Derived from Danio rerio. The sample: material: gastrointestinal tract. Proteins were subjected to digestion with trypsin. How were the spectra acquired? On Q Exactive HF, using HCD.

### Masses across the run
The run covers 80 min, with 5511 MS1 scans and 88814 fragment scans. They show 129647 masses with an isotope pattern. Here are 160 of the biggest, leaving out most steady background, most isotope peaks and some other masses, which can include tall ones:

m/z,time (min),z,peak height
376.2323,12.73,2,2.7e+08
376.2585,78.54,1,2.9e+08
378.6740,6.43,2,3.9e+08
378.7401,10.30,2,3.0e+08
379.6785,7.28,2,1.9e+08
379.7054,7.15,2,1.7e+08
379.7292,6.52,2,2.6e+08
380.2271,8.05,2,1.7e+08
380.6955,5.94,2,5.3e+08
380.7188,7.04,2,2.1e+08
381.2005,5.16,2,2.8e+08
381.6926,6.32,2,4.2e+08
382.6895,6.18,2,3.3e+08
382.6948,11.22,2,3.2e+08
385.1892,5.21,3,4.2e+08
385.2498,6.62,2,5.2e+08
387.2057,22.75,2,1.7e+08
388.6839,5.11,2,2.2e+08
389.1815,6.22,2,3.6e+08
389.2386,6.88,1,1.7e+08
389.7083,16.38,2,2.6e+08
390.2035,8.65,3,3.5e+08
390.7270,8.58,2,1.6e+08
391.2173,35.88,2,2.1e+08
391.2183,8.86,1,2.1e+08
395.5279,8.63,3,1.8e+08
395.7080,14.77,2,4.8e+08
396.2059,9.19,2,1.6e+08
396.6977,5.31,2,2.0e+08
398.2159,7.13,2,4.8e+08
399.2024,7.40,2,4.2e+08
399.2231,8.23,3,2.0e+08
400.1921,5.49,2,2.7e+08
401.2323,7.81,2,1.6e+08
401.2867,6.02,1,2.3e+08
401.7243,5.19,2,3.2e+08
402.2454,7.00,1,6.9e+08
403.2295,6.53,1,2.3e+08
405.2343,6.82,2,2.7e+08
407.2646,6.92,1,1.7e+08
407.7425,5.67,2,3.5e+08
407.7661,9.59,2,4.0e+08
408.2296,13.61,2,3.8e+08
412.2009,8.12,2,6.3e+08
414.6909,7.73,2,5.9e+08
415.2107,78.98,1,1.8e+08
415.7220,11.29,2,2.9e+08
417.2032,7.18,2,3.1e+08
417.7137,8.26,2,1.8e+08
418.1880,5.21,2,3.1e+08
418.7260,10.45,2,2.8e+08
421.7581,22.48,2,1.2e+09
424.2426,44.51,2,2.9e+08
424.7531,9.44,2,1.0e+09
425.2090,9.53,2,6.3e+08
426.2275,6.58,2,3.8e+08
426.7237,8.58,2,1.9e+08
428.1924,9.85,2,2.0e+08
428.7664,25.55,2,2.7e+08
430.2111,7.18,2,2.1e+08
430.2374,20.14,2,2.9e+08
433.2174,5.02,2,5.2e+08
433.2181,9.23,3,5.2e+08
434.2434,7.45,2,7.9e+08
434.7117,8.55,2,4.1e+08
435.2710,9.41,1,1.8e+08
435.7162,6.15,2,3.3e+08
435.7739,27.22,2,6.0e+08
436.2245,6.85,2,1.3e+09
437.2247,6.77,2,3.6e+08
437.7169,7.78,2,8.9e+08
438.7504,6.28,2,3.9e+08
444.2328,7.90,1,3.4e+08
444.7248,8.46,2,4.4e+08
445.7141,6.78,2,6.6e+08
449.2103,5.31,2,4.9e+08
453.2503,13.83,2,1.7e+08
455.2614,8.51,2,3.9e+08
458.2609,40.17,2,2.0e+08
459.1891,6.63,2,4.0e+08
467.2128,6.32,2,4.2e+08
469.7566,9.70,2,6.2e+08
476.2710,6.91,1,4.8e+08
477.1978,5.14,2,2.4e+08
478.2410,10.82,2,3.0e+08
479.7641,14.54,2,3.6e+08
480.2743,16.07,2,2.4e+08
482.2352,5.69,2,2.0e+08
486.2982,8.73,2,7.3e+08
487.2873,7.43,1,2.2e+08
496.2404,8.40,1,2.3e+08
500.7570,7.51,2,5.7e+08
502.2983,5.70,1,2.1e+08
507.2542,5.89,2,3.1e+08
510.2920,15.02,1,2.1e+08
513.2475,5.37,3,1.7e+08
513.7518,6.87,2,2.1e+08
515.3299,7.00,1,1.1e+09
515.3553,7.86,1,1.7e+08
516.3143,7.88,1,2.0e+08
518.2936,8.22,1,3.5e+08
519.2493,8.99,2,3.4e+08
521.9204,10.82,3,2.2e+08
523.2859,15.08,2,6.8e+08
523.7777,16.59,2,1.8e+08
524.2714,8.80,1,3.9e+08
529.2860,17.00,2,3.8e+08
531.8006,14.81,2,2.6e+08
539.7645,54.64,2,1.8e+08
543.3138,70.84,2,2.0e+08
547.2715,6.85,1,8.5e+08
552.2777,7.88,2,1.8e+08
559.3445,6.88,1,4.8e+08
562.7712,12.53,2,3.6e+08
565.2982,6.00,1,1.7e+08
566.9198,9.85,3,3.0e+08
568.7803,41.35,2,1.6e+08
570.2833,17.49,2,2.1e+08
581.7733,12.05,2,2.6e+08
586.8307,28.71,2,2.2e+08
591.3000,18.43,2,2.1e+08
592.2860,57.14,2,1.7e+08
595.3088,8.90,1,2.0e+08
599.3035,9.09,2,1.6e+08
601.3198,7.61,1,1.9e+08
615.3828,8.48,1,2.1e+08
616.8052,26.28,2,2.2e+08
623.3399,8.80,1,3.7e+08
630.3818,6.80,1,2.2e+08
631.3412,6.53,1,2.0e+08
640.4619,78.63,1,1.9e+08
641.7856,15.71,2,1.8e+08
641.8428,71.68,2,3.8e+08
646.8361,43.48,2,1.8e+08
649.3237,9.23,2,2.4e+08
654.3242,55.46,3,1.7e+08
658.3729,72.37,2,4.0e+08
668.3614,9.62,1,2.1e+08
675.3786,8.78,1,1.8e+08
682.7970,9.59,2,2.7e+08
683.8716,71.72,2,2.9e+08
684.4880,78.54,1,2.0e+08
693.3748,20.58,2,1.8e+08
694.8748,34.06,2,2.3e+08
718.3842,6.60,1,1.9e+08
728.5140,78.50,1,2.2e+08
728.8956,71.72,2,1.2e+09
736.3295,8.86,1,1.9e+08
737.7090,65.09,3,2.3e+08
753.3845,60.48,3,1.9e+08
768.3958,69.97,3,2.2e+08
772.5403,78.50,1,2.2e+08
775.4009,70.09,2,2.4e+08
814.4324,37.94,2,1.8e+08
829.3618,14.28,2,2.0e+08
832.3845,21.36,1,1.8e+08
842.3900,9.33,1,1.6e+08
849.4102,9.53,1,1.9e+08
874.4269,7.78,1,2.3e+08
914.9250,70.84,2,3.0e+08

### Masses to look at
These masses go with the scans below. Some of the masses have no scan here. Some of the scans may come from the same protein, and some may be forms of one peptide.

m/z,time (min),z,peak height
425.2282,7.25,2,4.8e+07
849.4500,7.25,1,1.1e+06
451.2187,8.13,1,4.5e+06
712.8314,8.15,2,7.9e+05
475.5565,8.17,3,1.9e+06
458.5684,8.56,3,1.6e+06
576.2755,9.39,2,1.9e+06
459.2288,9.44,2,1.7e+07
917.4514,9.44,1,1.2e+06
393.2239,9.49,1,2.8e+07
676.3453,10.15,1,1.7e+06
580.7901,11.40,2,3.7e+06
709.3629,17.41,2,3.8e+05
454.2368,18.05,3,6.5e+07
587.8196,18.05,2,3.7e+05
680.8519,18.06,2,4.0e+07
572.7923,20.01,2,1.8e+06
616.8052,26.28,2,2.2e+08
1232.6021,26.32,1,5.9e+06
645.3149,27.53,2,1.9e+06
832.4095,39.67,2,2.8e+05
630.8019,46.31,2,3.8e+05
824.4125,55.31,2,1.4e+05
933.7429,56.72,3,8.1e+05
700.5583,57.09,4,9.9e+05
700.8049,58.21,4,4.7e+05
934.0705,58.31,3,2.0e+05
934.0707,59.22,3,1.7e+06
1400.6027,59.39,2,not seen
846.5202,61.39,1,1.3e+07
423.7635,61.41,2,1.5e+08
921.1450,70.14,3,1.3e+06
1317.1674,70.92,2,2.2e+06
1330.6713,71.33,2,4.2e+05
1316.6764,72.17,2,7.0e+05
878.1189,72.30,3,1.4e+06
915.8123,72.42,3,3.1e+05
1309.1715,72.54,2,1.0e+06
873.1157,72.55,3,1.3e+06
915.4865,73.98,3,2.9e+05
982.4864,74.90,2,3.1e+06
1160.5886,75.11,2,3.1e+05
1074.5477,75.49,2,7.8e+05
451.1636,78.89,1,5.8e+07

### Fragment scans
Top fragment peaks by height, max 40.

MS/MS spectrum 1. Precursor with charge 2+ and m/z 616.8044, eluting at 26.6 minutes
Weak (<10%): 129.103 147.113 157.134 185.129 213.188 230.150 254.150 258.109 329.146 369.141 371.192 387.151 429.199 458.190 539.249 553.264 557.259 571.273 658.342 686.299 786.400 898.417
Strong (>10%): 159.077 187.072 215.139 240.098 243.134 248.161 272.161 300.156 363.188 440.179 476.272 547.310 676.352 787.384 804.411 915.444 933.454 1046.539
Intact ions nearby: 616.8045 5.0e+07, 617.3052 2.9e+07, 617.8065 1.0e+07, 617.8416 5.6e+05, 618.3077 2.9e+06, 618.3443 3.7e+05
Hits:
* DAIEQEAIDTK (prob. 99%)
Source protein: chitinase (chia.1, Q7ZVF1)
Fragment annotation: 129.103: y1-H2O, 147.113: y1, 157.134: internal AI-CO, 159.077: a2, 185.129: internal AI, 187.072: b2, 215.139: internal IE-CO, 230.150: y2-H2O, 240.098: internal EQ-H2O, 243.134: internal IE, 248.161: y2, 258.109: internal EQ, 272.161: a3, 300.156: b3, 329.146: internal QEA, 363.188: y3, 369.141: internal EQE-H2O, 371.192: internal IEQ, 387.151: internal EQE, 429.199: b4, 458.190: internal EQEA, 476.272: y4, 539.249: b5-H2O, 547.310: y5, 557.259: b5, 658.342: y6-H2O, 676.352: y6, 686.299: b6, 786.400: y7-H2O, 787.384: y7-NH3, 804.411: y7, 915.444: y8-H2O, 933.454: y8, 1046.539: y9

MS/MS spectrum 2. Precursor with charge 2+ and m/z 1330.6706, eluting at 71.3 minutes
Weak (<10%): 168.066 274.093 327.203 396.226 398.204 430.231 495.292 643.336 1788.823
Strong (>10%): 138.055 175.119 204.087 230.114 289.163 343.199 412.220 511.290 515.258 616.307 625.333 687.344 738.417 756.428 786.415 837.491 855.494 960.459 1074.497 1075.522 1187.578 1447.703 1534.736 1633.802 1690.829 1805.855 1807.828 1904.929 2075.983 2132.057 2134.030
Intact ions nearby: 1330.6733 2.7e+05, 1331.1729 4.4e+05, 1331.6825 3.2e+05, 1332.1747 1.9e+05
Hits:
* TQLSVGGLVNGVS[+27.9949]PYINM[+15.9949]VATPENR (prob. 75%)
* TQLSVGGLVNGVS[+27.9949]P[+15.9949]YINMVATPENR (prob. 5%)
* anything else (prob. 20%)
The site of the modification is ambiguous.
Source protein: chitinase (chia.1, Q7ZVF1), if the peptide is right
Fragment annotation, taking the likeliest candidate: 175.119: y1, 230.114: b2, 289.163: y2, 327.203: internal LVN, 343.199: b3, 412.220: b4-H2O, 430.231: b4, 511.290: b5-H2O, 515.258: y4, 616.307: y5, 625.333: b7-H2O, 687.344: y6, 738.417: b8-H2O, 756.428: b8, 786.415: y7, 837.491: b9-H2O, 855.494: b9, 1788.823: y16-NH3, 1805.855: y16, 1904.929: y17, 2132.057: y20

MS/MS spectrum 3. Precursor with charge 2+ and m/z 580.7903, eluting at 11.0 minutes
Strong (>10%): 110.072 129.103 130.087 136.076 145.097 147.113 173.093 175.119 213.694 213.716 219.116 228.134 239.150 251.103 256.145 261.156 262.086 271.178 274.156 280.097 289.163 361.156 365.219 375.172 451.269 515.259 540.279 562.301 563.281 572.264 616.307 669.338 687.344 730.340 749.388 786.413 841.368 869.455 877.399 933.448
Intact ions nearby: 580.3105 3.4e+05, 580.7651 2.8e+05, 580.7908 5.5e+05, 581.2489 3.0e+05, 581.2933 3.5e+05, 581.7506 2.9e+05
Hits:
* INM[+15.9949]VATPENR (prob. 99%)
Source protein: chitinase (chia.1, Q7ZVF1)
Fragment annotation: 145.097: internal AT-CO, 173.093: internal AT, 175.119: y1, 228.134: b2, 262.086: internal NM[+15.9949], 289.163: y2, 361.156: internal NM[+15.9949]V, 375.172: b3, 515.259: y4, 616.307: y5, 669.338: y6-H2O, 687.344: y6, 786.413: y7, 869.455: y8-CH4SO, 933.448: y8

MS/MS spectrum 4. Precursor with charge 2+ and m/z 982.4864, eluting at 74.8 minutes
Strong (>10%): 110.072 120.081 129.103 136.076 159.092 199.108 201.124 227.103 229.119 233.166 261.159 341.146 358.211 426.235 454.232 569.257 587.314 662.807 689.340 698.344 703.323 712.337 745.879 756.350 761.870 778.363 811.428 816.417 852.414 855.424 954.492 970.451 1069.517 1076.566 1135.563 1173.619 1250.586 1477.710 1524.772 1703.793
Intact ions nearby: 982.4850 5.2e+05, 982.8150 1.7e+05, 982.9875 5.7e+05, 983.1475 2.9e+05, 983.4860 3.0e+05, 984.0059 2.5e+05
Hits:
* FLPENIDPFLC[+57.0215]THVVY (prob. 85%)
* anything else (prob. 15%)
Source protein: chitinase (chia.1, Q7ZVF1)
Fragment annotation: 110.072: immonium H, 120.081: immonium F, 136.076: immonium Y, 233.166: a2, 261.159: b2, 341.146: internal PEN, 358.211: b3, 454.232: internal LPEN, 569.257: internal PENID, 756.350: internal PFLC[+57.0215]TH, 778.363: y6, 852.414: y14^2, 1135.563: y9, 1250.586: y10, 1477.710: y12, 1703.793: y14

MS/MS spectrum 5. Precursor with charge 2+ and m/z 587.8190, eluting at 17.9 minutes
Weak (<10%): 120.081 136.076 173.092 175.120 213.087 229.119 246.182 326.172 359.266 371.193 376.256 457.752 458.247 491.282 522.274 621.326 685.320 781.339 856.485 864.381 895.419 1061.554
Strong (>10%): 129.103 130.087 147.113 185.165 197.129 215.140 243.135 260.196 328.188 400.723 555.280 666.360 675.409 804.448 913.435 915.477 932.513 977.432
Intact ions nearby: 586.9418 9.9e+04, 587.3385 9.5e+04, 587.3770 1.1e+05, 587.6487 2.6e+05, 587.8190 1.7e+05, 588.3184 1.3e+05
Hits:
* IEQEAIDTKK (prob. 99%)
Source protein: chitinase (chia.1, Q7ZVF1)
Fragment annotation: 129.103: y1-H2O, 130.087: y1-NH3, 147.113: y1, 215.140: a2, 243.135: b2, 371.193: b3, 376.256: y3, 457.752: y8-H2O^2, 458.247: y8-NH3^2, 491.282: y4, 522.274: y9-H2O^2, 675.409: y6, 804.448: y7, 915.477: y8-NH3, 932.513: y8, 1061.554: y9

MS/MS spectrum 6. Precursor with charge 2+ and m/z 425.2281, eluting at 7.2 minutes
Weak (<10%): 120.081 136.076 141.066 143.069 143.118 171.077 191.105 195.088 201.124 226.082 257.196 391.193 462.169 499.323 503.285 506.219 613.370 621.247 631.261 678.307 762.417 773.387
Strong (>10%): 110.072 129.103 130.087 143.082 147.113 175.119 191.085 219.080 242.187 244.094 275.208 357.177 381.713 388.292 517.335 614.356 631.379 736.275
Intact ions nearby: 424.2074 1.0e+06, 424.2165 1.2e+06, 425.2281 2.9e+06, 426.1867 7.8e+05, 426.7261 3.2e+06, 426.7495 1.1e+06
Hits:
* SMNELKK (prob. 99%)
Source protein: chitinase (chia.1, Q7ZVF1)
Fragment annotation: 129.103: y1-H2O, 130.087: y1-NH3, 147.113: y1, 191.085: a2, 219.080: b2, 226.082: internal NE-H2O, 242.187: internal LK, 244.094: internal NE, 257.196: y2-H2O, 275.208: y2, 357.177: internal NEL, 381.713: y6^2, 388.292: y3, 462.169: b4, 499.323: y4-H2O, 517.335: y4, 613.370: y5-H2O, 614.356: y5-NH3, 631.379: y5, 762.417: y6

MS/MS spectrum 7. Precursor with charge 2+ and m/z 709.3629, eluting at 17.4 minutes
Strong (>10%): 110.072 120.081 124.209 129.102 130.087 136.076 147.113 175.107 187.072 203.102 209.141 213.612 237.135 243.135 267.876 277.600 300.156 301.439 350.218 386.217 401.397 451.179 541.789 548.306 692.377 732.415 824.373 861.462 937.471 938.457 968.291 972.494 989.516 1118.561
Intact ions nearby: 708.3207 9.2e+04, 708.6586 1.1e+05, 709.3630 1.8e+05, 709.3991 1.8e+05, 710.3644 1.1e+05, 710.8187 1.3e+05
Hits:
* DAIEQEAID[+57.0215]TKK (prob. 35%)
* DAIEQEAIDTK[+57.0215]K (prob. 35%)
* anything else (prob. 30%)
The site of the modification is ambiguous.
Source protein: chitinase (chia.1, Q7ZVF1), if the peptide is right
Fragment annotation, taking the likeliest candidate: 129.102: y1-H2O, 130.087: y1-NH3, 147.113: y1, 187.072: b2, 300.156: b3, 548.306: y4, 732.415: y6, 861.462: y7, 972.494: y8-NH3, 989.516: y8, 1118.561: y9

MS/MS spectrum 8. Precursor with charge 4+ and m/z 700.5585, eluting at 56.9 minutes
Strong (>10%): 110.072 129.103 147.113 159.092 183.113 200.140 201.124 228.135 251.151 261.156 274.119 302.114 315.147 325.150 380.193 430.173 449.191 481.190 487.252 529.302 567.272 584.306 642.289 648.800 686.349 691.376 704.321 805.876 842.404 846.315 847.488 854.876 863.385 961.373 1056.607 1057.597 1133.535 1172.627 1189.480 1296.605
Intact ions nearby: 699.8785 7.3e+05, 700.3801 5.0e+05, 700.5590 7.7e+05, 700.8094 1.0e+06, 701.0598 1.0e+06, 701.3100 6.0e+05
Hits:
* LHEFDGM[+15.9949]DIDWQYPGHNGSPPQDK (prob. 99%)
Source protein: chitinase (chia.1, Q7ZVF1)
Fragment annotation: 110.072: immonium H, 129.103: y1-H2O, 147.113: y1, 159.092: immonium W, 251.151: b2, 274.119: internal DW-CO, 302.114: internal DW, 315.147: internal WQ, 380.193: b3, 430.173: internal DWQ, 481.190: b8^2, 487.252: y4, 567.272: y11^2, 584.306: y5, 642.289: b5, 648.800: y12^2, 704.321: y13-NH3^2, 805.876: y14^2, 842.404: y8, 854.876: y15-NH3^2, 863.385: y15^2, 961.373: b8, 1133.535: y11, 1189.480: b10, 1296.605: y12

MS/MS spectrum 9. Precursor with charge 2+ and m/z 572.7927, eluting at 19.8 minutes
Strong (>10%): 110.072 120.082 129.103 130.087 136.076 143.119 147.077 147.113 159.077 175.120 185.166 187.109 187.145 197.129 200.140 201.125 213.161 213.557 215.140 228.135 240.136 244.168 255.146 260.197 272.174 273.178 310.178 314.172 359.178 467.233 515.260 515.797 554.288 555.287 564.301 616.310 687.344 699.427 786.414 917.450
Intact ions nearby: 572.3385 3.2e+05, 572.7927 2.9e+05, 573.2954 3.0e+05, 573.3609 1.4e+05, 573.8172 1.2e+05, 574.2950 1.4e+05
Against scan 3, this peptide measures about 16.00 Da lighter. Recurring here: scan 3's b2, y1, y4, y5, y6 and y7. Moved by the same mass: that scan's b3 to 359.178, y8 to 917.450.
Hits:
* INMVATPENR (prob. 99%)
Source protein: chitinase (chia.1, Q7ZVF1)
Fragment annotation: 175.120: y1, 200.140: a2, 228.135: b2, 359.178: b3, 515.260: y4, 616.310: y5, 687.344: y6, 786.414: y7, 917.450: y8

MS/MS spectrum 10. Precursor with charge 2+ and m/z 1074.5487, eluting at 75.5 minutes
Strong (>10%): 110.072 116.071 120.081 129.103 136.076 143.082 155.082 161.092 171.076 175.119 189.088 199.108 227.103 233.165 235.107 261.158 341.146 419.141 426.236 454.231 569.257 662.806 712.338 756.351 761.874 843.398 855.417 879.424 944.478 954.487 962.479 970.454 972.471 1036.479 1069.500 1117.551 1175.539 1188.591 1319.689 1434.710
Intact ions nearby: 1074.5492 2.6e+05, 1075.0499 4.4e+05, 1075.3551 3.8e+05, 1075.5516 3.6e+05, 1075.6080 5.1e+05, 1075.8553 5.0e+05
Against scan 4, the neutral mass is about 184.12 Da heavier. Recurring here: scan 4's b2. Shifted by that mass, divided by the ion's charge: that scan's y6 to 962.479 (y8 here), y9 to 1319.689 (y11 here), y10 to 1434.710 (y12 here), y14^2 to 944.478 (y16^2 here).
Hits:
* FLPENIDPFLC[+57.0215]THVVYAL (prob. 60%)
* anything else (prob. 40%)
Source protein: chitinase (chia.1, Q7ZVF1), if the peptide is right
Fragment annotation: 110.072: immonium H, 120.081: immonium F, 136.076: immonium Y, 233.165: a2, 261.158: b2, 341.146: internal PEN, 454.231: internal LPEN, 569.257: internal PENID, 756.351: internal PFLC[+57.0215]TH, 944.478: y16^2, 962.479: y8, 1319.689: y11, 1434.710: y12

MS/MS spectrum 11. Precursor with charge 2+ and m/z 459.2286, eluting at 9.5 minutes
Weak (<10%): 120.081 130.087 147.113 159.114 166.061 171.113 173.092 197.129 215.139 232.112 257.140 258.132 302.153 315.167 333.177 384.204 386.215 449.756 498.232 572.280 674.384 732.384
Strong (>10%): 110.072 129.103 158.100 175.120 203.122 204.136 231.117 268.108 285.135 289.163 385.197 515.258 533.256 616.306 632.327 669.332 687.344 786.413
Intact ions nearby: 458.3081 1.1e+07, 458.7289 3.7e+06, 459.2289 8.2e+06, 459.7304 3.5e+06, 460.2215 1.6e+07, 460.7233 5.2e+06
Compared with scan 9, this peptide measures about 227.13 Da lighter. Recurring here: that scan's y1, y4, y5, y6 and y7.
Hits:
* MVATPENR (prob. 99%)
Source protein: chitinase (chia.1, Q7ZVF1)
Fragment annotation: 171.113: internal VA, 173.092: internal AT, 175.120: y1, 203.122: a2, 231.117: b2, 258.132: y4^2, 289.163: y2, 302.153: b3, 498.232: y4-NH3, 515.258: y4, 616.306: y5, 669.332: y6-H2O, 687.344: y6, 786.413: y7

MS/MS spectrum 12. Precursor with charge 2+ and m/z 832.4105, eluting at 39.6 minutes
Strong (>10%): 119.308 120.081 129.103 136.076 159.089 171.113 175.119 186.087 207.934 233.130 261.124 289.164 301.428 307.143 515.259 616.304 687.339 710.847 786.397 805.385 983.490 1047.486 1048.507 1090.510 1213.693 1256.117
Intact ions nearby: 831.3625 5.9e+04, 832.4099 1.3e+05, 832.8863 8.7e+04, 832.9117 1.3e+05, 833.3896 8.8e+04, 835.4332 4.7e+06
Relative to scan 3, this peptide measures about 503.24 Da heavier. The peaks in common include that scan's y1, y2, y4, y5, y6 and y7.
Hits:
* GVSPYINM[+15.9949]VATPENR (prob. 99%)
Source protein: chitinase (chia.1, Q7ZVF1)
Fragment annotation: 129.103: a2, 136.076: immonium Y, 171.113: internal VA, 175.119: y1, 233.130: internal PY-CO, 261.124: internal PY, 289.164: y2, 515.259: y4, 616.304: y5, 687.339: y6, 710.847: y12^2, 786.397: y7, 983.490: y9-CH4SO, 1047.486: y9, 1048.507: b10

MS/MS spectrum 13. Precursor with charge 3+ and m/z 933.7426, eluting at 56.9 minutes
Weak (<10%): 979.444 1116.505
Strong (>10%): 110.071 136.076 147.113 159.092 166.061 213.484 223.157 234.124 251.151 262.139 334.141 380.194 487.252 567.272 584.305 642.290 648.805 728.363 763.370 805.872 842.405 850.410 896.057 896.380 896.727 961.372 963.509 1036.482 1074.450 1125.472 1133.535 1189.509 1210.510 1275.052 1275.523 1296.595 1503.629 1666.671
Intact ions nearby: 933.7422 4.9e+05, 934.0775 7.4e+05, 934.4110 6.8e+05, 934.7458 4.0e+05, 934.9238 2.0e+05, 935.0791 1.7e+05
The same neutral mass as scan 8, at another charge and at about the same time. The peaks in common include scan 8's y4, y5, y8, y11, y11^2, y12, y12^2 and y14^2.
Hits:
* LHEFDGM[+15.9949]DIDWQYPGHNGSPPQDK (prob. 99%)
Source protein: chitinase (chia.1, Q7ZVF1)
Fragment annotation: 110.071: immonium H, 136.076: immonium Y, 147.113: y1, 159.092: immonium W, 223.157: a2, 251.151: b2, 262.139: y2, 380.194: b3, 487.252: y4, 567.272: y11^2, 584.305: y5, 642.290: b5, 648.805: y12^2, 728.363: y7, 805.872: y14^2, 842.405: y8, 961.372: b8, 1036.482: y10, 1074.450: b9, 1116.505: y11-NH3, 1133.535: y11, 1210.510: y21^2, 1275.052: y22^2, 1296.595: y12, 1503.629: b12, 1666.671: b13

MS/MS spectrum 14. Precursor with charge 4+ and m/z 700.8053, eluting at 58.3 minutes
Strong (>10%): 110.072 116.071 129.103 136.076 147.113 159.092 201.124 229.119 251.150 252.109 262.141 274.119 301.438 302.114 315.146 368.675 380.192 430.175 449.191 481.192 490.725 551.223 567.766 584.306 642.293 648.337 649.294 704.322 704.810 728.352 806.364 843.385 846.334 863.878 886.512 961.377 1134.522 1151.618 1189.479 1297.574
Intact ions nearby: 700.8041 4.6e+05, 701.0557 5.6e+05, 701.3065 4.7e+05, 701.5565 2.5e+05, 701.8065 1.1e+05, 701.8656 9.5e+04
Compared with scan 13, this peptide measures about 0.99 Da heavier. Recurring here: scan 13's b2, b3, b5, b8, y1, y2, y5 and y7. Shifted by that mass, divided by the ion's charge: scan 13's y8 to 843.385, y11 to 1134.522, y11^2 to 567.766, y12 to 1297.574, y12^2 to 649.294.
Hits:
* LHEFDGM[+15.9949]DIDWQYPGHN[+0.9840]GSPPQDK (prob. 98%)
Source protein: chitinase (chia.1, Q7ZVF1)
Fragment annotation: 110.072: immonium H, 129.103: y1-H2O, 136.076: immonium Y, 147.113: y1, 159.092: immonium W, 201.124: internal DI-CO, 229.119: internal DI, 251.150: b2, 262.141: y2, 274.119: internal DW-CO, 302.114: internal DW, 315.146: internal WQ, 380.192: b3, 430.175: internal DWQ, 481.192: b8^2, 490.725: y9^2, 551.223: internal PGHN[+0.9840]GS, 567.766: y11^2, 584.306: y5, 642.293: b5, 649.294: y12^2, 704.322: y13-H2O^2, 704.810: y13-NH3^2, 728.352: y7, 806.364: y14^2, 843.385: y8, 846.334: b7, 863.878: y15^2, 961.377: b8, 1134.522: y11, 1189.479: b10, 1297.574: y12

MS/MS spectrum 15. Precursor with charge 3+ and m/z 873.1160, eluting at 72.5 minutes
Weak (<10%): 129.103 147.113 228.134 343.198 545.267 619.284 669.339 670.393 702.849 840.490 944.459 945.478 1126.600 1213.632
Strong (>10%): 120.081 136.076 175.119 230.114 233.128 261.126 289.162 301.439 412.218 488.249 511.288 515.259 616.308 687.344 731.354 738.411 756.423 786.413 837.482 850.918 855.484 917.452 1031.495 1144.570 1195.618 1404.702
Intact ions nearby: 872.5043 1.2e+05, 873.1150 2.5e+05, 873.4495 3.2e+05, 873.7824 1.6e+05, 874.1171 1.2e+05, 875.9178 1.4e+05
Relative to scan 9, this peptide measures about 1472.76 Da heavier. The peaks in common include that scan's y1, y4, y5, y6, y7 and y8.
Hits:
* TQLSVGGLVN[+0.9840]GVSPYINMVATPENR (prob. 90%)
Source protein: chitinase (chia.1, Q7ZVF1)
Fragment annotation: 136.076: immonium Y, 175.119: y1, 228.134: internal IN, 230.114: b2, 233.128: internal PY-CO, 261.126: internal PY, 289.162: y2, 343.198: b3, 412.218: b4-H2O, 488.249: internal PYIN, 511.288: b5-H2O, 515.259: y4, 616.308: y5, 669.339: y6-H2O, 687.344: y6, 702.849: y12^2, 738.411: b8-H2O, 756.423: b8, 786.413: y7, 837.482: b9-H2O, 855.484: b9, 917.452: y8, 1031.495: y9, 1126.600: b12, 1144.570: y10, 1195.618: b13-H2O, 1213.632: b13, 1404.702: y12

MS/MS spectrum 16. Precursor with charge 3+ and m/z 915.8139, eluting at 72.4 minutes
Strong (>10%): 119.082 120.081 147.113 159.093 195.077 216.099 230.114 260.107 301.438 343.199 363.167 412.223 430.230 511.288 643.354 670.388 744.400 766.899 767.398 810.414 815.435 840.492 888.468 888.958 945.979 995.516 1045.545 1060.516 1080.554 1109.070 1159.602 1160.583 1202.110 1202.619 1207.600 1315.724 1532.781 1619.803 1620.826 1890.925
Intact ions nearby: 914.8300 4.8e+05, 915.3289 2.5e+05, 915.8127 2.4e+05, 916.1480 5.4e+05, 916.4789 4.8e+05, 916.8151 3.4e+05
Relative to scan 15, this peptide measures about 128.09 Da heavier. Shared peaks include that scan's b2 and b3. Shifted by that mass: that scan's y5 to 744.400 (y6 here), y6 to 815.435 (y7 here), y8 to 1045.545 (y9 here), y9 to 1159.602 (y10 here), y12 to 1532.781 (y13 here).
Hits:
* TQLSVGGLVN[+0.9840]GVSPYINMVATPENRK (prob. 95%)
Source protein: chitinase (chia.1, Q7ZVF1)
Fragment annotation: 147.113: y1, 230.114: b2, 343.199: b3, 412.223: b4-H2O, 430.230: b4, 511.288: b5-H2O, 643.354: b7, 744.400: y6, 766.899: y13^2, 767.398: y13^2 isotope, 810.414: y14^2, 815.435: y7, 888.468: y16^2, 945.979: y17^2, 995.516: y18^2, 1045.545: y9, 1080.554: y20^2, 1109.070: y21^2, 1159.602: y10, 1202.110: y23^2, 1202.619: y23^2 isotope, 1532.781: y13, 1619.803: y14, 1890.925: y17

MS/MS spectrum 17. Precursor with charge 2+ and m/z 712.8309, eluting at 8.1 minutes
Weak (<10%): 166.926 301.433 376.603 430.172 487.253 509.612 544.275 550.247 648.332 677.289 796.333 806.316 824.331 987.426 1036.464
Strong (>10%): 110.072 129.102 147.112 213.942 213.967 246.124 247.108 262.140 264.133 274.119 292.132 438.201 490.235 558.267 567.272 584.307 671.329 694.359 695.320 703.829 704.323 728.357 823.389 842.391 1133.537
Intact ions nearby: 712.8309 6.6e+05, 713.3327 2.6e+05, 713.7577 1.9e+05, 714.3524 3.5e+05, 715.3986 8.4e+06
Relative to scan 8, the neutral mass is about 1374.56 Da lighter. Shared peaks include that scan's y1, y4, y5, y8, y11 and y11^2.
Hits:
* QYPGHNGSPPQDK (prob. 99%)
Source protein: chitinase (chia.1, Q7ZVF1)
Fragment annotation: 110.072: immonium H, 129.102: y1-H2O, 147.112: y1, 262.140: y2, 264.133: a2, 274.119: b2-H2O, 292.132: b2, 438.201: internal PPQD, 487.253: y4, 490.235: y9^2, 558.267: y11-H2O^2, 567.272: y11^2, 584.307: y5, 671.329: y6, 703.829: precursor-H2O^2, 704.323: precursor-NH3^2, 728.357: y7, 824.331: b8-NH3, 842.391: y8, 1036.464: y10, 1133.537: y11

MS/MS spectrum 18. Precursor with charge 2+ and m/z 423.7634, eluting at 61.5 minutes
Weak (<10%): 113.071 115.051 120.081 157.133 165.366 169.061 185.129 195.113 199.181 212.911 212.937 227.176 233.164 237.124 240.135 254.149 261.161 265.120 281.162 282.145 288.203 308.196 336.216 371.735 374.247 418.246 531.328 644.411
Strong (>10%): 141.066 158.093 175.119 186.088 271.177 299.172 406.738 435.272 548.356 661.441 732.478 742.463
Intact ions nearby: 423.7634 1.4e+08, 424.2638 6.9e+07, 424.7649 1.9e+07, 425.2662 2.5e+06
Hits:
* NALLFLR (prob. 99%)
Source protein: chitinase (chia.1, Q7ZVF1)
Fragment annotation: 120.081: immonium F, 157.133: internal AL-CO, 158.093: a2, 169.061: b2-NH3, 175.119: y1, 185.129: internal AL, 186.088: b2, 199.181: internal LL-CO, 227.176: internal LL, 233.164: internal LF-CO, 261.161: internal LF, 271.177: a3, 281.162: b3-H2O, 282.145: b3-NH3, 288.203: y2, 299.172: b3, 374.247: internal LLF, 418.246: y3-NH3, 435.272: y3, 531.328: y4-NH3, 548.356: y4, 644.411: y5-NH3, 661.441: y5, 732.478: y6

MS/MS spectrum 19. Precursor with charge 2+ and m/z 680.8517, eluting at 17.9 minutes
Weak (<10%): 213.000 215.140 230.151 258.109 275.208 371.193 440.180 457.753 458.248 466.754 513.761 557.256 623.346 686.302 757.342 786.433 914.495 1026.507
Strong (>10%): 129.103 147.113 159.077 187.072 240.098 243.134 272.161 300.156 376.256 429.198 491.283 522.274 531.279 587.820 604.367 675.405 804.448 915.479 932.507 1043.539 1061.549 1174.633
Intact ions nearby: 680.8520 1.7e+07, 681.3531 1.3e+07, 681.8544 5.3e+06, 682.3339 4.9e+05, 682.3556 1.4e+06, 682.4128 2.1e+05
Against scan 1, this peptide measures about 128.09 Da heavier. Recurring here: that scan's b2, b3, b4, b5, b6 and y1. Moved by the same mass: scan 1's y2 to 376.256 (y3 here), y3 to 491.283 (y4 here), y4 to 604.367 (y5 here), y5 to 675.405 (y6 here), y6 to 804.448 (y7 here).
Hits:
* DAIEQEAIDTKK (prob. 99%)
Source protein: chitinase (chia.1, Q7ZVF1)
Fragment annotation: 129.103: y1-H2O, 147.113: y1, 159.077: a2, 187.072: b2, 215.140: internal IE-CO, 230.151: internal TK, 240.098: internal EQ-H2O, 243.134: internal IE, 258.109: internal EQ, 272.161: a3, 275.208: y2, 300.156: b3, 371.193: internal IEQ, 376.256: y3, 429.198: b4, 457.753: y8-H2O^2, 458.248: y8-NH3^2, 466.754: y8^2, 491.283: y4, 522.274: y9-H2O^2, 531.279: y9^2, 557.256: b5, 587.820: y10^2, 604.367: y5, 675.405: y6, 686.302: b6, 757.342: b7, 786.433: y7-H2O, 804.448: y7, 914.495: y8-H2O, 915.479: y8-NH3, 932.507: y8, 1043.539: y9-H2O, 1061.549: y9, 1174.633: y10

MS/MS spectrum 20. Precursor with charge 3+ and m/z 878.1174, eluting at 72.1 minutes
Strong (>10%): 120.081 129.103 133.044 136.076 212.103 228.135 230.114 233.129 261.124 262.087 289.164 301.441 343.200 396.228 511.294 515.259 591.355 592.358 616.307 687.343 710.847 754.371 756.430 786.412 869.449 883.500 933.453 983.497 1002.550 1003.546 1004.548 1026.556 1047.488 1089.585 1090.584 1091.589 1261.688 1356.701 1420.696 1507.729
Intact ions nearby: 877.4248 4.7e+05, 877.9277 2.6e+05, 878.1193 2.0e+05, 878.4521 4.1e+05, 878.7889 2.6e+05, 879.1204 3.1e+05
Compared with scan 12, the neutral mass is about 968.52 Da heavier. Recurring here: that scan's y2, y4, y5, y6, y7, y9 and y12^2.
Hits:
* TQLSVGGLVNGVSPYINM[+15.9949]VATPENR (prob. 99%)
Source protein: chitinase (chia.1, Q7ZVF1)
Fragment annotation: 136.076: immonium Y, 212.103: b2-H2O, 228.135: internal IN, 230.114: b2, 233.129: internal PY-CO, 261.124: internal PY, 262.087: internal NM[+15.9949], 289.164: y2, 343.200: b3, 511.294: b5-H2O, 515.259: y4, 616.307: y5, 687.343: y6, 710.847: y12^2, 754.371: y13^2, 756.430: b8, 786.412: y7, 869.449: y8-CH4SO, 933.453: y8, 983.497: y9-CH4SO, 1026.556: b11, 1047.488: y9, 1356.701: y12-CH4SO, 1420.696: y12, 1507.729: y13

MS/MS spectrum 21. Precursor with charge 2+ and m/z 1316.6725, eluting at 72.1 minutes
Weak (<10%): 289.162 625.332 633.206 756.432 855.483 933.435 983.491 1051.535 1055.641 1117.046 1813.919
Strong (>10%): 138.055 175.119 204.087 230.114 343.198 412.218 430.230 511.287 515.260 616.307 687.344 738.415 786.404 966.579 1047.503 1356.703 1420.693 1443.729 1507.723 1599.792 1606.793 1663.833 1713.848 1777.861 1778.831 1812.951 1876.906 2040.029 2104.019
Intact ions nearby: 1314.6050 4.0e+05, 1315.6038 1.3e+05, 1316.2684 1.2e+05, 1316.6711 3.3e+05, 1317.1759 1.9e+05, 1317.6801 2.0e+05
Same neutral mass as scan 20, in a different charge state and at about the same time. The peaks in common include that scan's y4, y5, y6, y7, y8, y9, y12 and y13.
Hits:
* TQLSVGGLVNGVSPYINM[+15.9949]VATPENR (prob. 99%)
Source protein: chitinase (chia.1, Q7ZVF1)
Fragment annotation: 175.119: y1, 230.114: b2, 289.162: y2, 343.198: b3, 412.218: b4-H2O, 430.230: b4, 511.287: b5-H2O, 515.260: y4, 616.307: y5, 625.332: b7-H2O, 687.344: y6, 738.415: b8-H2O, 756.432: b8, 786.404: y7, 855.483: b9, 933.435: y8, 983.491: y9-CH4SO, 1047.503: y9, 1420.693: y12, 1443.729: y13-CH4SO, 1507.723: y13, 1606.793: y14, 1663.833: y15, 1713.848: y16-CH4SO, 1777.861: y16, 1876.906: y17

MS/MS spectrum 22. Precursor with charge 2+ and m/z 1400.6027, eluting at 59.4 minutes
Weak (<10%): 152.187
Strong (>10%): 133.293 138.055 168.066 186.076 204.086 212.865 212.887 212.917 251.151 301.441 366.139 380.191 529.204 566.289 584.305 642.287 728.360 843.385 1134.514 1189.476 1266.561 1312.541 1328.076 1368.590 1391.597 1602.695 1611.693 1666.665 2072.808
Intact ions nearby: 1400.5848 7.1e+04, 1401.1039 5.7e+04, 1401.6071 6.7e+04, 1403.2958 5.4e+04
Same neutral mass as scan 14, at another charge. The peaks in common include scan 14's b2, b3, b5, b10, y5, y7, y8 and y11.
Hits:
* LHEFDGM[+15.9949]DIDWQYPGHN[+0.9840]GSPPQDK (prob. 90%)
Source protein: chitinase (chia.1, Q7ZVF1)
Fragment annotation: 251.151: b2, 380.191: b3, 529.204: internal HEFD, 566.289: y5-H2O, 584.305: y5, 642.287: b5, 728.360: y7, 843.385: y8, 1134.514: y11, 1189.476: b10, 1368.590: precursor-CH4SO^2, 1391.597: precursor-H2O^2, 1611.693: y14, 1666.665: b13, 2072.808: b17

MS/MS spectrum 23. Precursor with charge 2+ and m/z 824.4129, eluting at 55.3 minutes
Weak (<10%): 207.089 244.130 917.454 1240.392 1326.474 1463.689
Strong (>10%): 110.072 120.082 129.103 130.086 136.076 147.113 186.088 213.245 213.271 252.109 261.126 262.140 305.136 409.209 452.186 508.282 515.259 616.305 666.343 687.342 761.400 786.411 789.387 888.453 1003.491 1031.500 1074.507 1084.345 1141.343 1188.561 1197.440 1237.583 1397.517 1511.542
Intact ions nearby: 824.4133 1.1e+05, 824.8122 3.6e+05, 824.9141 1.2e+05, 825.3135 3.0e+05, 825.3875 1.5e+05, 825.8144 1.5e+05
Against scan 12, the neutral mass is about 16.00 Da lighter. Shared peaks include that scan's y4, y5, y6 and y7. Moved by the same mass: scan 12's y9 to 1031.500.
Hits:
* GVSPYINMVATPENR (prob. 99%)
Source protein: chitinase (chia.1, Q7ZVF1)
Fragment annotation: 129.103: a2, 136.076: immonium Y, 244.130: b3, 515.259: y4, 616.305: y5, 687.342: y6, 786.411: y7, 917.454: y8, 1031.500: y9

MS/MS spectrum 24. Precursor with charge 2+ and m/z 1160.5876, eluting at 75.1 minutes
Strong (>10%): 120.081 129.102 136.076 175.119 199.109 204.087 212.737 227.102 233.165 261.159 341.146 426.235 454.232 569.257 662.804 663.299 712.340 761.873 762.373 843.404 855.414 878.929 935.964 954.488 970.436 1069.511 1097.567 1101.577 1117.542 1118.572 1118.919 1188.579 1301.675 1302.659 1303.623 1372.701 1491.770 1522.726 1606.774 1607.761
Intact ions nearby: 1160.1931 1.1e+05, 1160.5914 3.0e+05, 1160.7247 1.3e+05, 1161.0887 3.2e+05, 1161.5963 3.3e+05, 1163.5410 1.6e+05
Compared with scan 4, the neutral mass is about 356.20 Da heavier. Recurring here: that scan's b2. Moved by the same mass: scan 4's y9 to 1491.770 (y13 here), y10 to 1606.774 (y14 here).
Hits:
* FLPENIDPFLC[+57.0215]THVVYALAT (prob. 60%)
* anything else (prob. 40%)
Source protein: chitinase (chia.1, Q7ZVF1), if the peptide is right
Fragment annotation: 120.081: immonium F, 136.076: immonium Y, 233.165: a2, 261.159: b2, 1491.770: y13, 1606.774: y14

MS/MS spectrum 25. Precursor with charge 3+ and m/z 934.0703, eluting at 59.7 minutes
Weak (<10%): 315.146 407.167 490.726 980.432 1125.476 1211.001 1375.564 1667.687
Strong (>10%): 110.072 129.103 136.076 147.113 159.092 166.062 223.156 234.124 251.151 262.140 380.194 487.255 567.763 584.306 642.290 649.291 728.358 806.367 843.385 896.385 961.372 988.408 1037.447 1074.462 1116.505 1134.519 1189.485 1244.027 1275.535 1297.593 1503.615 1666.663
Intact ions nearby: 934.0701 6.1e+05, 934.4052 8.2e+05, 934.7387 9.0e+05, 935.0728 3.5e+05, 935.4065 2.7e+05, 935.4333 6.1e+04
The same neutral mass as scan 22, at another charge and at about the same time. Shared peaks include scan 22's b2, b3, b5, b10, y5, y7, y8 and y11.
Hits:
* LHEFDGM[+15.9949]DIDWQYPGHN[+0.9840]GSPPQDK (prob. 99%)
Source protein: chitinase (chia.1, Q7ZVF1)
Fragment annotation: 110.072: immonium H, 129.103: y1-H2O, 136.076: immonium Y, 147.113: y1, 159.092: immonium W, 223.156: a2, 251.151: b2, 262.140: y2, 315.146: internal WQ, 380.194: b3, 407.167: internal PGHN[+0.9840], 487.255: y4, 490.726: y9^2, 567.763: y11^2, 584.306: y5, 642.290: b5, 649.291: y12^2, 728.358: y7, 806.367: y14^2, 843.385: y8, 961.372: b8, 1074.462: b9, 1116.505: y11-H2O, 1134.519: y11, 1189.485: b10, 1211.001: y21^2, 1275.535: y22^2, 1297.593: y12, 1375.564: b11, 1503.615: b12

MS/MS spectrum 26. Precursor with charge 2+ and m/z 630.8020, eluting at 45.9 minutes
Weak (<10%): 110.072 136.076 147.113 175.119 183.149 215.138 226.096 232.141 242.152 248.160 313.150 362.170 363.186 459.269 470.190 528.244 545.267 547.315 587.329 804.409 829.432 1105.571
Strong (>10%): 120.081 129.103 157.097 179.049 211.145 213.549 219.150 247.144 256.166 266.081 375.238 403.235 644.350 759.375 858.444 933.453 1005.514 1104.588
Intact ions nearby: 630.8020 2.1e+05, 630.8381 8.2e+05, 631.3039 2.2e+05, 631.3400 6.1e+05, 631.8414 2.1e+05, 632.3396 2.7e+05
Hits:
* [+27.9949]-DAIEQEAIDTK (prob. 30%)
* anything else (prob. 70%)
Source protein: chitinase (chia.1, Q7ZVF1), if the peptide is right
Fragment annotation: 129.103: y1-H2O, 147.113: y1, 248.160: y2, 363.186: y3, 547.315: y5, 804.409: y7, 933.453: y8

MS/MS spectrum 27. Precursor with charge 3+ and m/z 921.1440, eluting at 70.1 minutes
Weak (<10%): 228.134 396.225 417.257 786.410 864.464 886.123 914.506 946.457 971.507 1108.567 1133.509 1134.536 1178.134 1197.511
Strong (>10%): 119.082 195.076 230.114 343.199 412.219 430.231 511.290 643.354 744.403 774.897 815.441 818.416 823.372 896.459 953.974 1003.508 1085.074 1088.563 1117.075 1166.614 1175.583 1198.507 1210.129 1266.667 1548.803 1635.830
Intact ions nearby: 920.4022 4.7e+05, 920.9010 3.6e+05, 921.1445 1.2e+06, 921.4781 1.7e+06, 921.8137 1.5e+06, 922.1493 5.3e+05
Relative to scan 16, this peptide measures about 15.99 Da heavier. Shared peaks include that scan's b2, b3, b4, y6 and y7. Moved by the same mass, divided by the ion's charge: that scan's y10 to 1175.583, y13 to 1548.803, y13^2 to 774.897, y14^2 to 818.416, y16^2 to 896.459.
Hits:
* TQLSVGGLVN[+0.9840]GVSPYINM[+15.9949]VATPENRK (prob. 98%)
Source protein: chitinase (chia.1, Q7ZVF1)
Fragment annotation: 228.134: internal IN, 230.114: b2, 343.199: b3, 412.219: b4-H2O, 417.257: y3, 430.231: b4, 511.290: b5-H2O, 643.354: y5, 744.403: y6, 774.897: y13^2, 815.441: y7, 818.416: y14^2, 864.464: y16-CH4SO^2, 896.459: y16^2, 914.506: y8, 953.974: y17^2, 971.507: y18-CH4SO^2, 1003.508: y18^2, 1085.074: y21-CH4SO^2, 1088.563: y20^2, 1108.567: y21-NH3^2, 1117.075: y21^2, 1166.614: y22^2, 1175.583: y10, 1210.129: y23^2, 1266.667: y24^2, 1548.803: y13, 1635.830: y14

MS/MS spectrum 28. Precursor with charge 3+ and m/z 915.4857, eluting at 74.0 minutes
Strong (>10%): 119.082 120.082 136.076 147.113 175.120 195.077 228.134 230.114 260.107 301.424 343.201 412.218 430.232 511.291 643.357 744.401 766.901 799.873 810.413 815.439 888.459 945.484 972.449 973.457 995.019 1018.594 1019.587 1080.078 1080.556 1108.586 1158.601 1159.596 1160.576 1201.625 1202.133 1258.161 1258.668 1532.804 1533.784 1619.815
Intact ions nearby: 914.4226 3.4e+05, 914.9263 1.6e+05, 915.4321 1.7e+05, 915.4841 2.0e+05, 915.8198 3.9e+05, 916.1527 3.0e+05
Compared with scan 16, this peptide measures about 0.98 Da lighter. The peaks in common include scan 16's y6, y7, y10, y13, y13^2, y14, y14^2 and y16^2. Moved by the same mass, divided by the ion's charge: scan 16's y17^2 to 945.484, y18^2 to 995.019, y20^2 to 1080.078, y21^2 to 1108.586, y23^2 to 1201.625.
Hits:
* TQLSVGGLVNGVSPYINMVATPENRK (prob. 99%)
Source protein: chitinase (chia.1, Q7ZVF1)
Fragment annotation: 136.076: immonium Y, 147.113: y1, 228.134: internal IN, 230.114: b2, 343.201: b3, 412.218: b4-H2O, 430.232: b4, 511.291: b5-H2O, 643.357: y5, 744.401: y6, 766.901: y13^2, 810.413: y14^2, 815.439: y7, 888.459: y16^2, 945.484: y17^2, 995.019: y18^2, 1080.078: y20^2, 1108.586: y21^2, 1159.596: y10, 1201.625: y23^2, 1202.133: y23^2 isotope, 1258.161: y24^2, 1258.668: y24^2 isotope, 1532.804: y13, 1619.815: y14

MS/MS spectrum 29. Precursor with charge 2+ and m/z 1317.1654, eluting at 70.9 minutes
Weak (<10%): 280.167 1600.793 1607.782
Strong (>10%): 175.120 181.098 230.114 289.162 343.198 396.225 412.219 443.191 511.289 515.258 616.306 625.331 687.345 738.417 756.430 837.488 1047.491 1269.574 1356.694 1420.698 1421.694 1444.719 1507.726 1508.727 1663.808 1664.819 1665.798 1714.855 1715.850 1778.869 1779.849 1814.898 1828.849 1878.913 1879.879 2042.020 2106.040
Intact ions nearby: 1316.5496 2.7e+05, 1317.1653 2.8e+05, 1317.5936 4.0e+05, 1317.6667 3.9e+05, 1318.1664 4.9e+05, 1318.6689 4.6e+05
Hits:
* TQLSVGGLVN[+0.9840]GVSPYINM[+15.9949]VATPENR (prob. 40%)
* anything else (prob. 60%)
Source protein: chitinase (chia.1, Q7ZVF1), if the peptide is right
Fragment annotation: 175.120: y1, 230.114: b2, 289.162: y2, 343.198: b3, 412.219: b4-H2O, 511.289: b5-H2O, 515.258: y4, 616.306: y5, 625.331: b7-H2O, 687.345: y6, 738.417: b8-H2O, 756.430: b8, 837.488: b9-H2O, 1047.491: y9, 1356.694: y12-CH4SO, 1420.698: y12, 1421.694: y12 isotope, 1507.726: y13, 1508.727: y13 isotope, 1663.808: y15

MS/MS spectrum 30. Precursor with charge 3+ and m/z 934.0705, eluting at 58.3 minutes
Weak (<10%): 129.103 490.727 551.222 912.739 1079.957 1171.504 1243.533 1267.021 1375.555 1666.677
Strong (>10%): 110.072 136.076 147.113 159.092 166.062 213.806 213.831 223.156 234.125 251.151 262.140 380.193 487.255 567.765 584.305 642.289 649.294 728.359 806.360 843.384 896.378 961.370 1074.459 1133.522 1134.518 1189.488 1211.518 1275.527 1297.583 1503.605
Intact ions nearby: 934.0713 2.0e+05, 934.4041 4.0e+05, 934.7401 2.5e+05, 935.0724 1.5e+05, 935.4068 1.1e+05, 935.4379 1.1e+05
Same precursor as scan 25. Shared peaks include that scan's y8, y9^2, y11, y11^2, y12, y12^2, y14^2 and y22^2.
Hits:
* LHEFDGM[+15.9949]DIDWQYPGHN[+0.9840]GSPPQDK (prob. 99%)
Source protein: chitinase (chia.1, Q7ZVF1)
Fragment annotation: 110.072: immonium H, 129.103: y1-H2O, 136.076: immonium Y, 147.113: y1, 159.092: immonium W, 223.156: a2, 251.151: b2, 262.140: y2, 380.193: b3, 487.255: y4, 490.727: y9^2, 551.222: internal PGHN[+0.9840]GS, 567.765: y11^2, 584.305: y5, 642.289: b5, 649.294: y12^2, 728.359: y7, 806.360: y14^2, 843.384: y8, 896.378: y23^3, 912.739: precursor-CH4SO^3, 961.370: b8, 1074.459: b9, 1079.957: y19^2, 1134.518: y11, 1189.488: b10, 1243.533: y22-CH4SO^2, 1267.021: y22-NH3^2, 1275.527: y22^2, 1297.583: y12, 1375.555: b11, 1503.605: b12, 1666.677: b13

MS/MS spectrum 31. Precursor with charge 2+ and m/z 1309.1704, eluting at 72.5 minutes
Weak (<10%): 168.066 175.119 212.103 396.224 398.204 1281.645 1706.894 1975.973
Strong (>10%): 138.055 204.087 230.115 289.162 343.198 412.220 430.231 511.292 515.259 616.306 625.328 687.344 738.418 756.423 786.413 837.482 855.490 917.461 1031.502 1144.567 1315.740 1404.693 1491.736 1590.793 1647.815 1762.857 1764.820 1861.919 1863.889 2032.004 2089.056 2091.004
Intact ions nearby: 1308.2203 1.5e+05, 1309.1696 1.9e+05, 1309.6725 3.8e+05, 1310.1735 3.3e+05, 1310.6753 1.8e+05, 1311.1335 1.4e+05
Same neutral mass as scan 15, in a different charge state and at about the same time. The peaks in common include scan 15's y4, y5, y6, y7, y8, y9, y10 and y12.
Hits:
* TQLSVGGLVN[+0.9840]GVSPYINMVATPENR (prob. 99%)
Source protein: chitinase (chia.1, Q7ZVF1)
Fragment annotation: 175.119: y1, 212.103: b2-H2O, 230.115: b2, 289.162: y2, 343.198: b3, 412.220: b4-H2O, 430.231: b4, 511.292: b5-H2O, 515.259: y4, 616.306: y5, 625.328: b7-H2O, 687.344: y6, 738.418: b8-H2O, 756.423: b8, 786.413: y7, 837.482: b9-H2O, 855.490: b9, 917.461: y8, 1031.502: y9, 1144.567: y10, 1404.693: y12, 1491.736: y13, 1590.793: y14, 1647.815: y15, 1762.857: y16, 1861.919: y17, 2032.004: y19, 2089.056: y20

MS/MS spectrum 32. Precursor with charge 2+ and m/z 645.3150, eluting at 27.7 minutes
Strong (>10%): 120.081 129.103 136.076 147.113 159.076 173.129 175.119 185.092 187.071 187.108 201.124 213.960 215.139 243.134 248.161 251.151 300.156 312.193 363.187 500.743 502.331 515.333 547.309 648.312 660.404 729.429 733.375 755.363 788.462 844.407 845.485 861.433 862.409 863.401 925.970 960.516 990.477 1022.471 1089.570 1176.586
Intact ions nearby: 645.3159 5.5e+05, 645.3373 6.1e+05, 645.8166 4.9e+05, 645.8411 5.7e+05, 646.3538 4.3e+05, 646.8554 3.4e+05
Against scan 1, this peptide measures about 57.02 Da heavier. The peaks in common include scan 1's b2, b3, y1, y2, y3 and y5. Moved by the same mass: that scan's y6 to 733.375, y7 to 861.433, y8 to 990.477.
Hits:
* DAIEQE[+57.0215]AIDTK (prob. 90%)
Source protein: chitinase (chia.1, Q7ZVF1)
Fragment annotation: 129.103: y1-H2O, 147.113: y1, 159.076: a2, 187.071: b2, 248.161: y2, 300.156: b3, 363.187: y3, 547.309: y5, 733.375: y6, 844.407: y7-NH3, 861.433: y7, 990.477: y8

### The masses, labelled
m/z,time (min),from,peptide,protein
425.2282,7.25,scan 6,SMNELKK,chia.1
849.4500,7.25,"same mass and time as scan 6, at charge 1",SMNELKK,chia.1
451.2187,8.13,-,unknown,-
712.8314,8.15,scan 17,QYPGHNGSPPQDK,chia.1
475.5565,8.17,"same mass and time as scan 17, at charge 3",QYPGHNGSPPQDK,chia.1
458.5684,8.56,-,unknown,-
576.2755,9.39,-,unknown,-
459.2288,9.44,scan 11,MVATPENR,chia.1
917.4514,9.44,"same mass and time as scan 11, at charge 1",MVATPENR,chia.1
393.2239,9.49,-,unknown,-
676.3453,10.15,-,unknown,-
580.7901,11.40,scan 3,INM[+15.9949]VATPENR,chia.1
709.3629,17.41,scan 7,DAIEQEAID[+57.0215]TKK (only a guess),"chia.1, if the peptide is right"
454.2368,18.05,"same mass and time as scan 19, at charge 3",DAIEQEAIDTKK,chia.1
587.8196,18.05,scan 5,IEQEAIDTKK,chia.1
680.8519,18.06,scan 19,DAIEQEAIDTKK,chia.1
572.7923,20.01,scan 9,INMVATPENR,chia.1
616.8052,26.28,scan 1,DAIEQEAIDTK,chia.1
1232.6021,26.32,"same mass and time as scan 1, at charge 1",DAIEQEAIDTK,chia.1
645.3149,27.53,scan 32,DAIEQE[+57.0215]AIDTK,chia.1
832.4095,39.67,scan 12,GVSPYINM[+15.9949]VATPENR,chia.1
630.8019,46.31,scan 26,[+27.9949]-DAIEQEAIDTK (only a guess),"chia.1, if the peptide is right"
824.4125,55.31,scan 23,GVSPYINMVATPENR,chia.1
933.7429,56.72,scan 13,LHEFDGM[+15.9949]DIDWQYPGHNGSPPQDK,chia.1
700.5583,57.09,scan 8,LHEFDGM[+15.9949]DIDWQYPGHNGSPPQDK,chia.1
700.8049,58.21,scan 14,LHEFDGM[+15.9949]DIDWQYPGHN[+0.9840]GSPPQDK,chia.1
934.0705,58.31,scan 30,LHEFDGM[+15.9949]DIDWQYPGHN[+0.9840]GSPPQDK,chia.1
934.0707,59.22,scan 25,LHEFDGM[+15.9949]DIDWQYPGHN[+0.9840]GSPPQDK,chia.1
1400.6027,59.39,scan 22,LHEFDGM[+15.9949]DIDWQYPGHN[+0.9840]GSPPQDK,chia.1
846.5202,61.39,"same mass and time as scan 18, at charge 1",NALLFLR,chia.1
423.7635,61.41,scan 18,NALLFLR,chia.1
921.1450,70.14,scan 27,TQLSVGGLVN[+0.9840]GVSPYINM[+15.9949]VATPENRK,chia.1
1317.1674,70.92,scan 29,TQLSVGGLVN[+0.9840]GVSPYINM[+15.9949]VATPENR (only a guess),"chia.1, if the peptide is right"
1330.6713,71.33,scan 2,TQLSVGGLVNGVS[+27.9949]PYINM[+15.9949]VATPENR (uncertain),"chia.1, if the peptide is right"
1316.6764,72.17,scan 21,TQLSVGGLVNGVSPYINM[+15.9949]VATPENR,chia.1
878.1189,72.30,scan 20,TQLSVGGLVNGVSPYINM[+15.9949]VATPENR,chia.1
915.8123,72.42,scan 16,TQLSVGGLVN[+0.9840]GVSPYINMVATPENRK,chia.1
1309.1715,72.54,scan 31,TQLSVGGLVN[+0.9840]GVSPYINMVATPENR,chia.1
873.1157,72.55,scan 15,TQLSVGGLVN[+0.9840]GVSPYINMVATPENR,chia.1
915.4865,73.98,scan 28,TQLSVGGLVNGVSPYINMVATPENRK,chia.1
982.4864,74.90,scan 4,FLPENIDPFLC[+57.0215]THVVY,chia.1
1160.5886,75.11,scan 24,FLPENIDPFLC[+57.0215]THVVYALAT (uncertain),"chia.1, if the peptide is right"
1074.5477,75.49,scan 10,FLPENIDPFLC[+57.0215]THVVYAL (uncertain),"chia.1, if the peptide is right"
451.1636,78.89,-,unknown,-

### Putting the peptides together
- Scans 1, 3, 4, 5, 6, 8, 9, 11, 12, 13, 14, 15, 16, 17, 18, 19, 20, 21, 22, 23, 25, 27, 28, 30, 31 and 32: 13 peptides of chitinase (chia.1, Q7ZVF1). These scans cover residues 41-56, 80-86, 93-118, 123-153 and 165-176 of its 455 residues. Scans 2, 7, 10, 24, 26 and 29 may belong here too.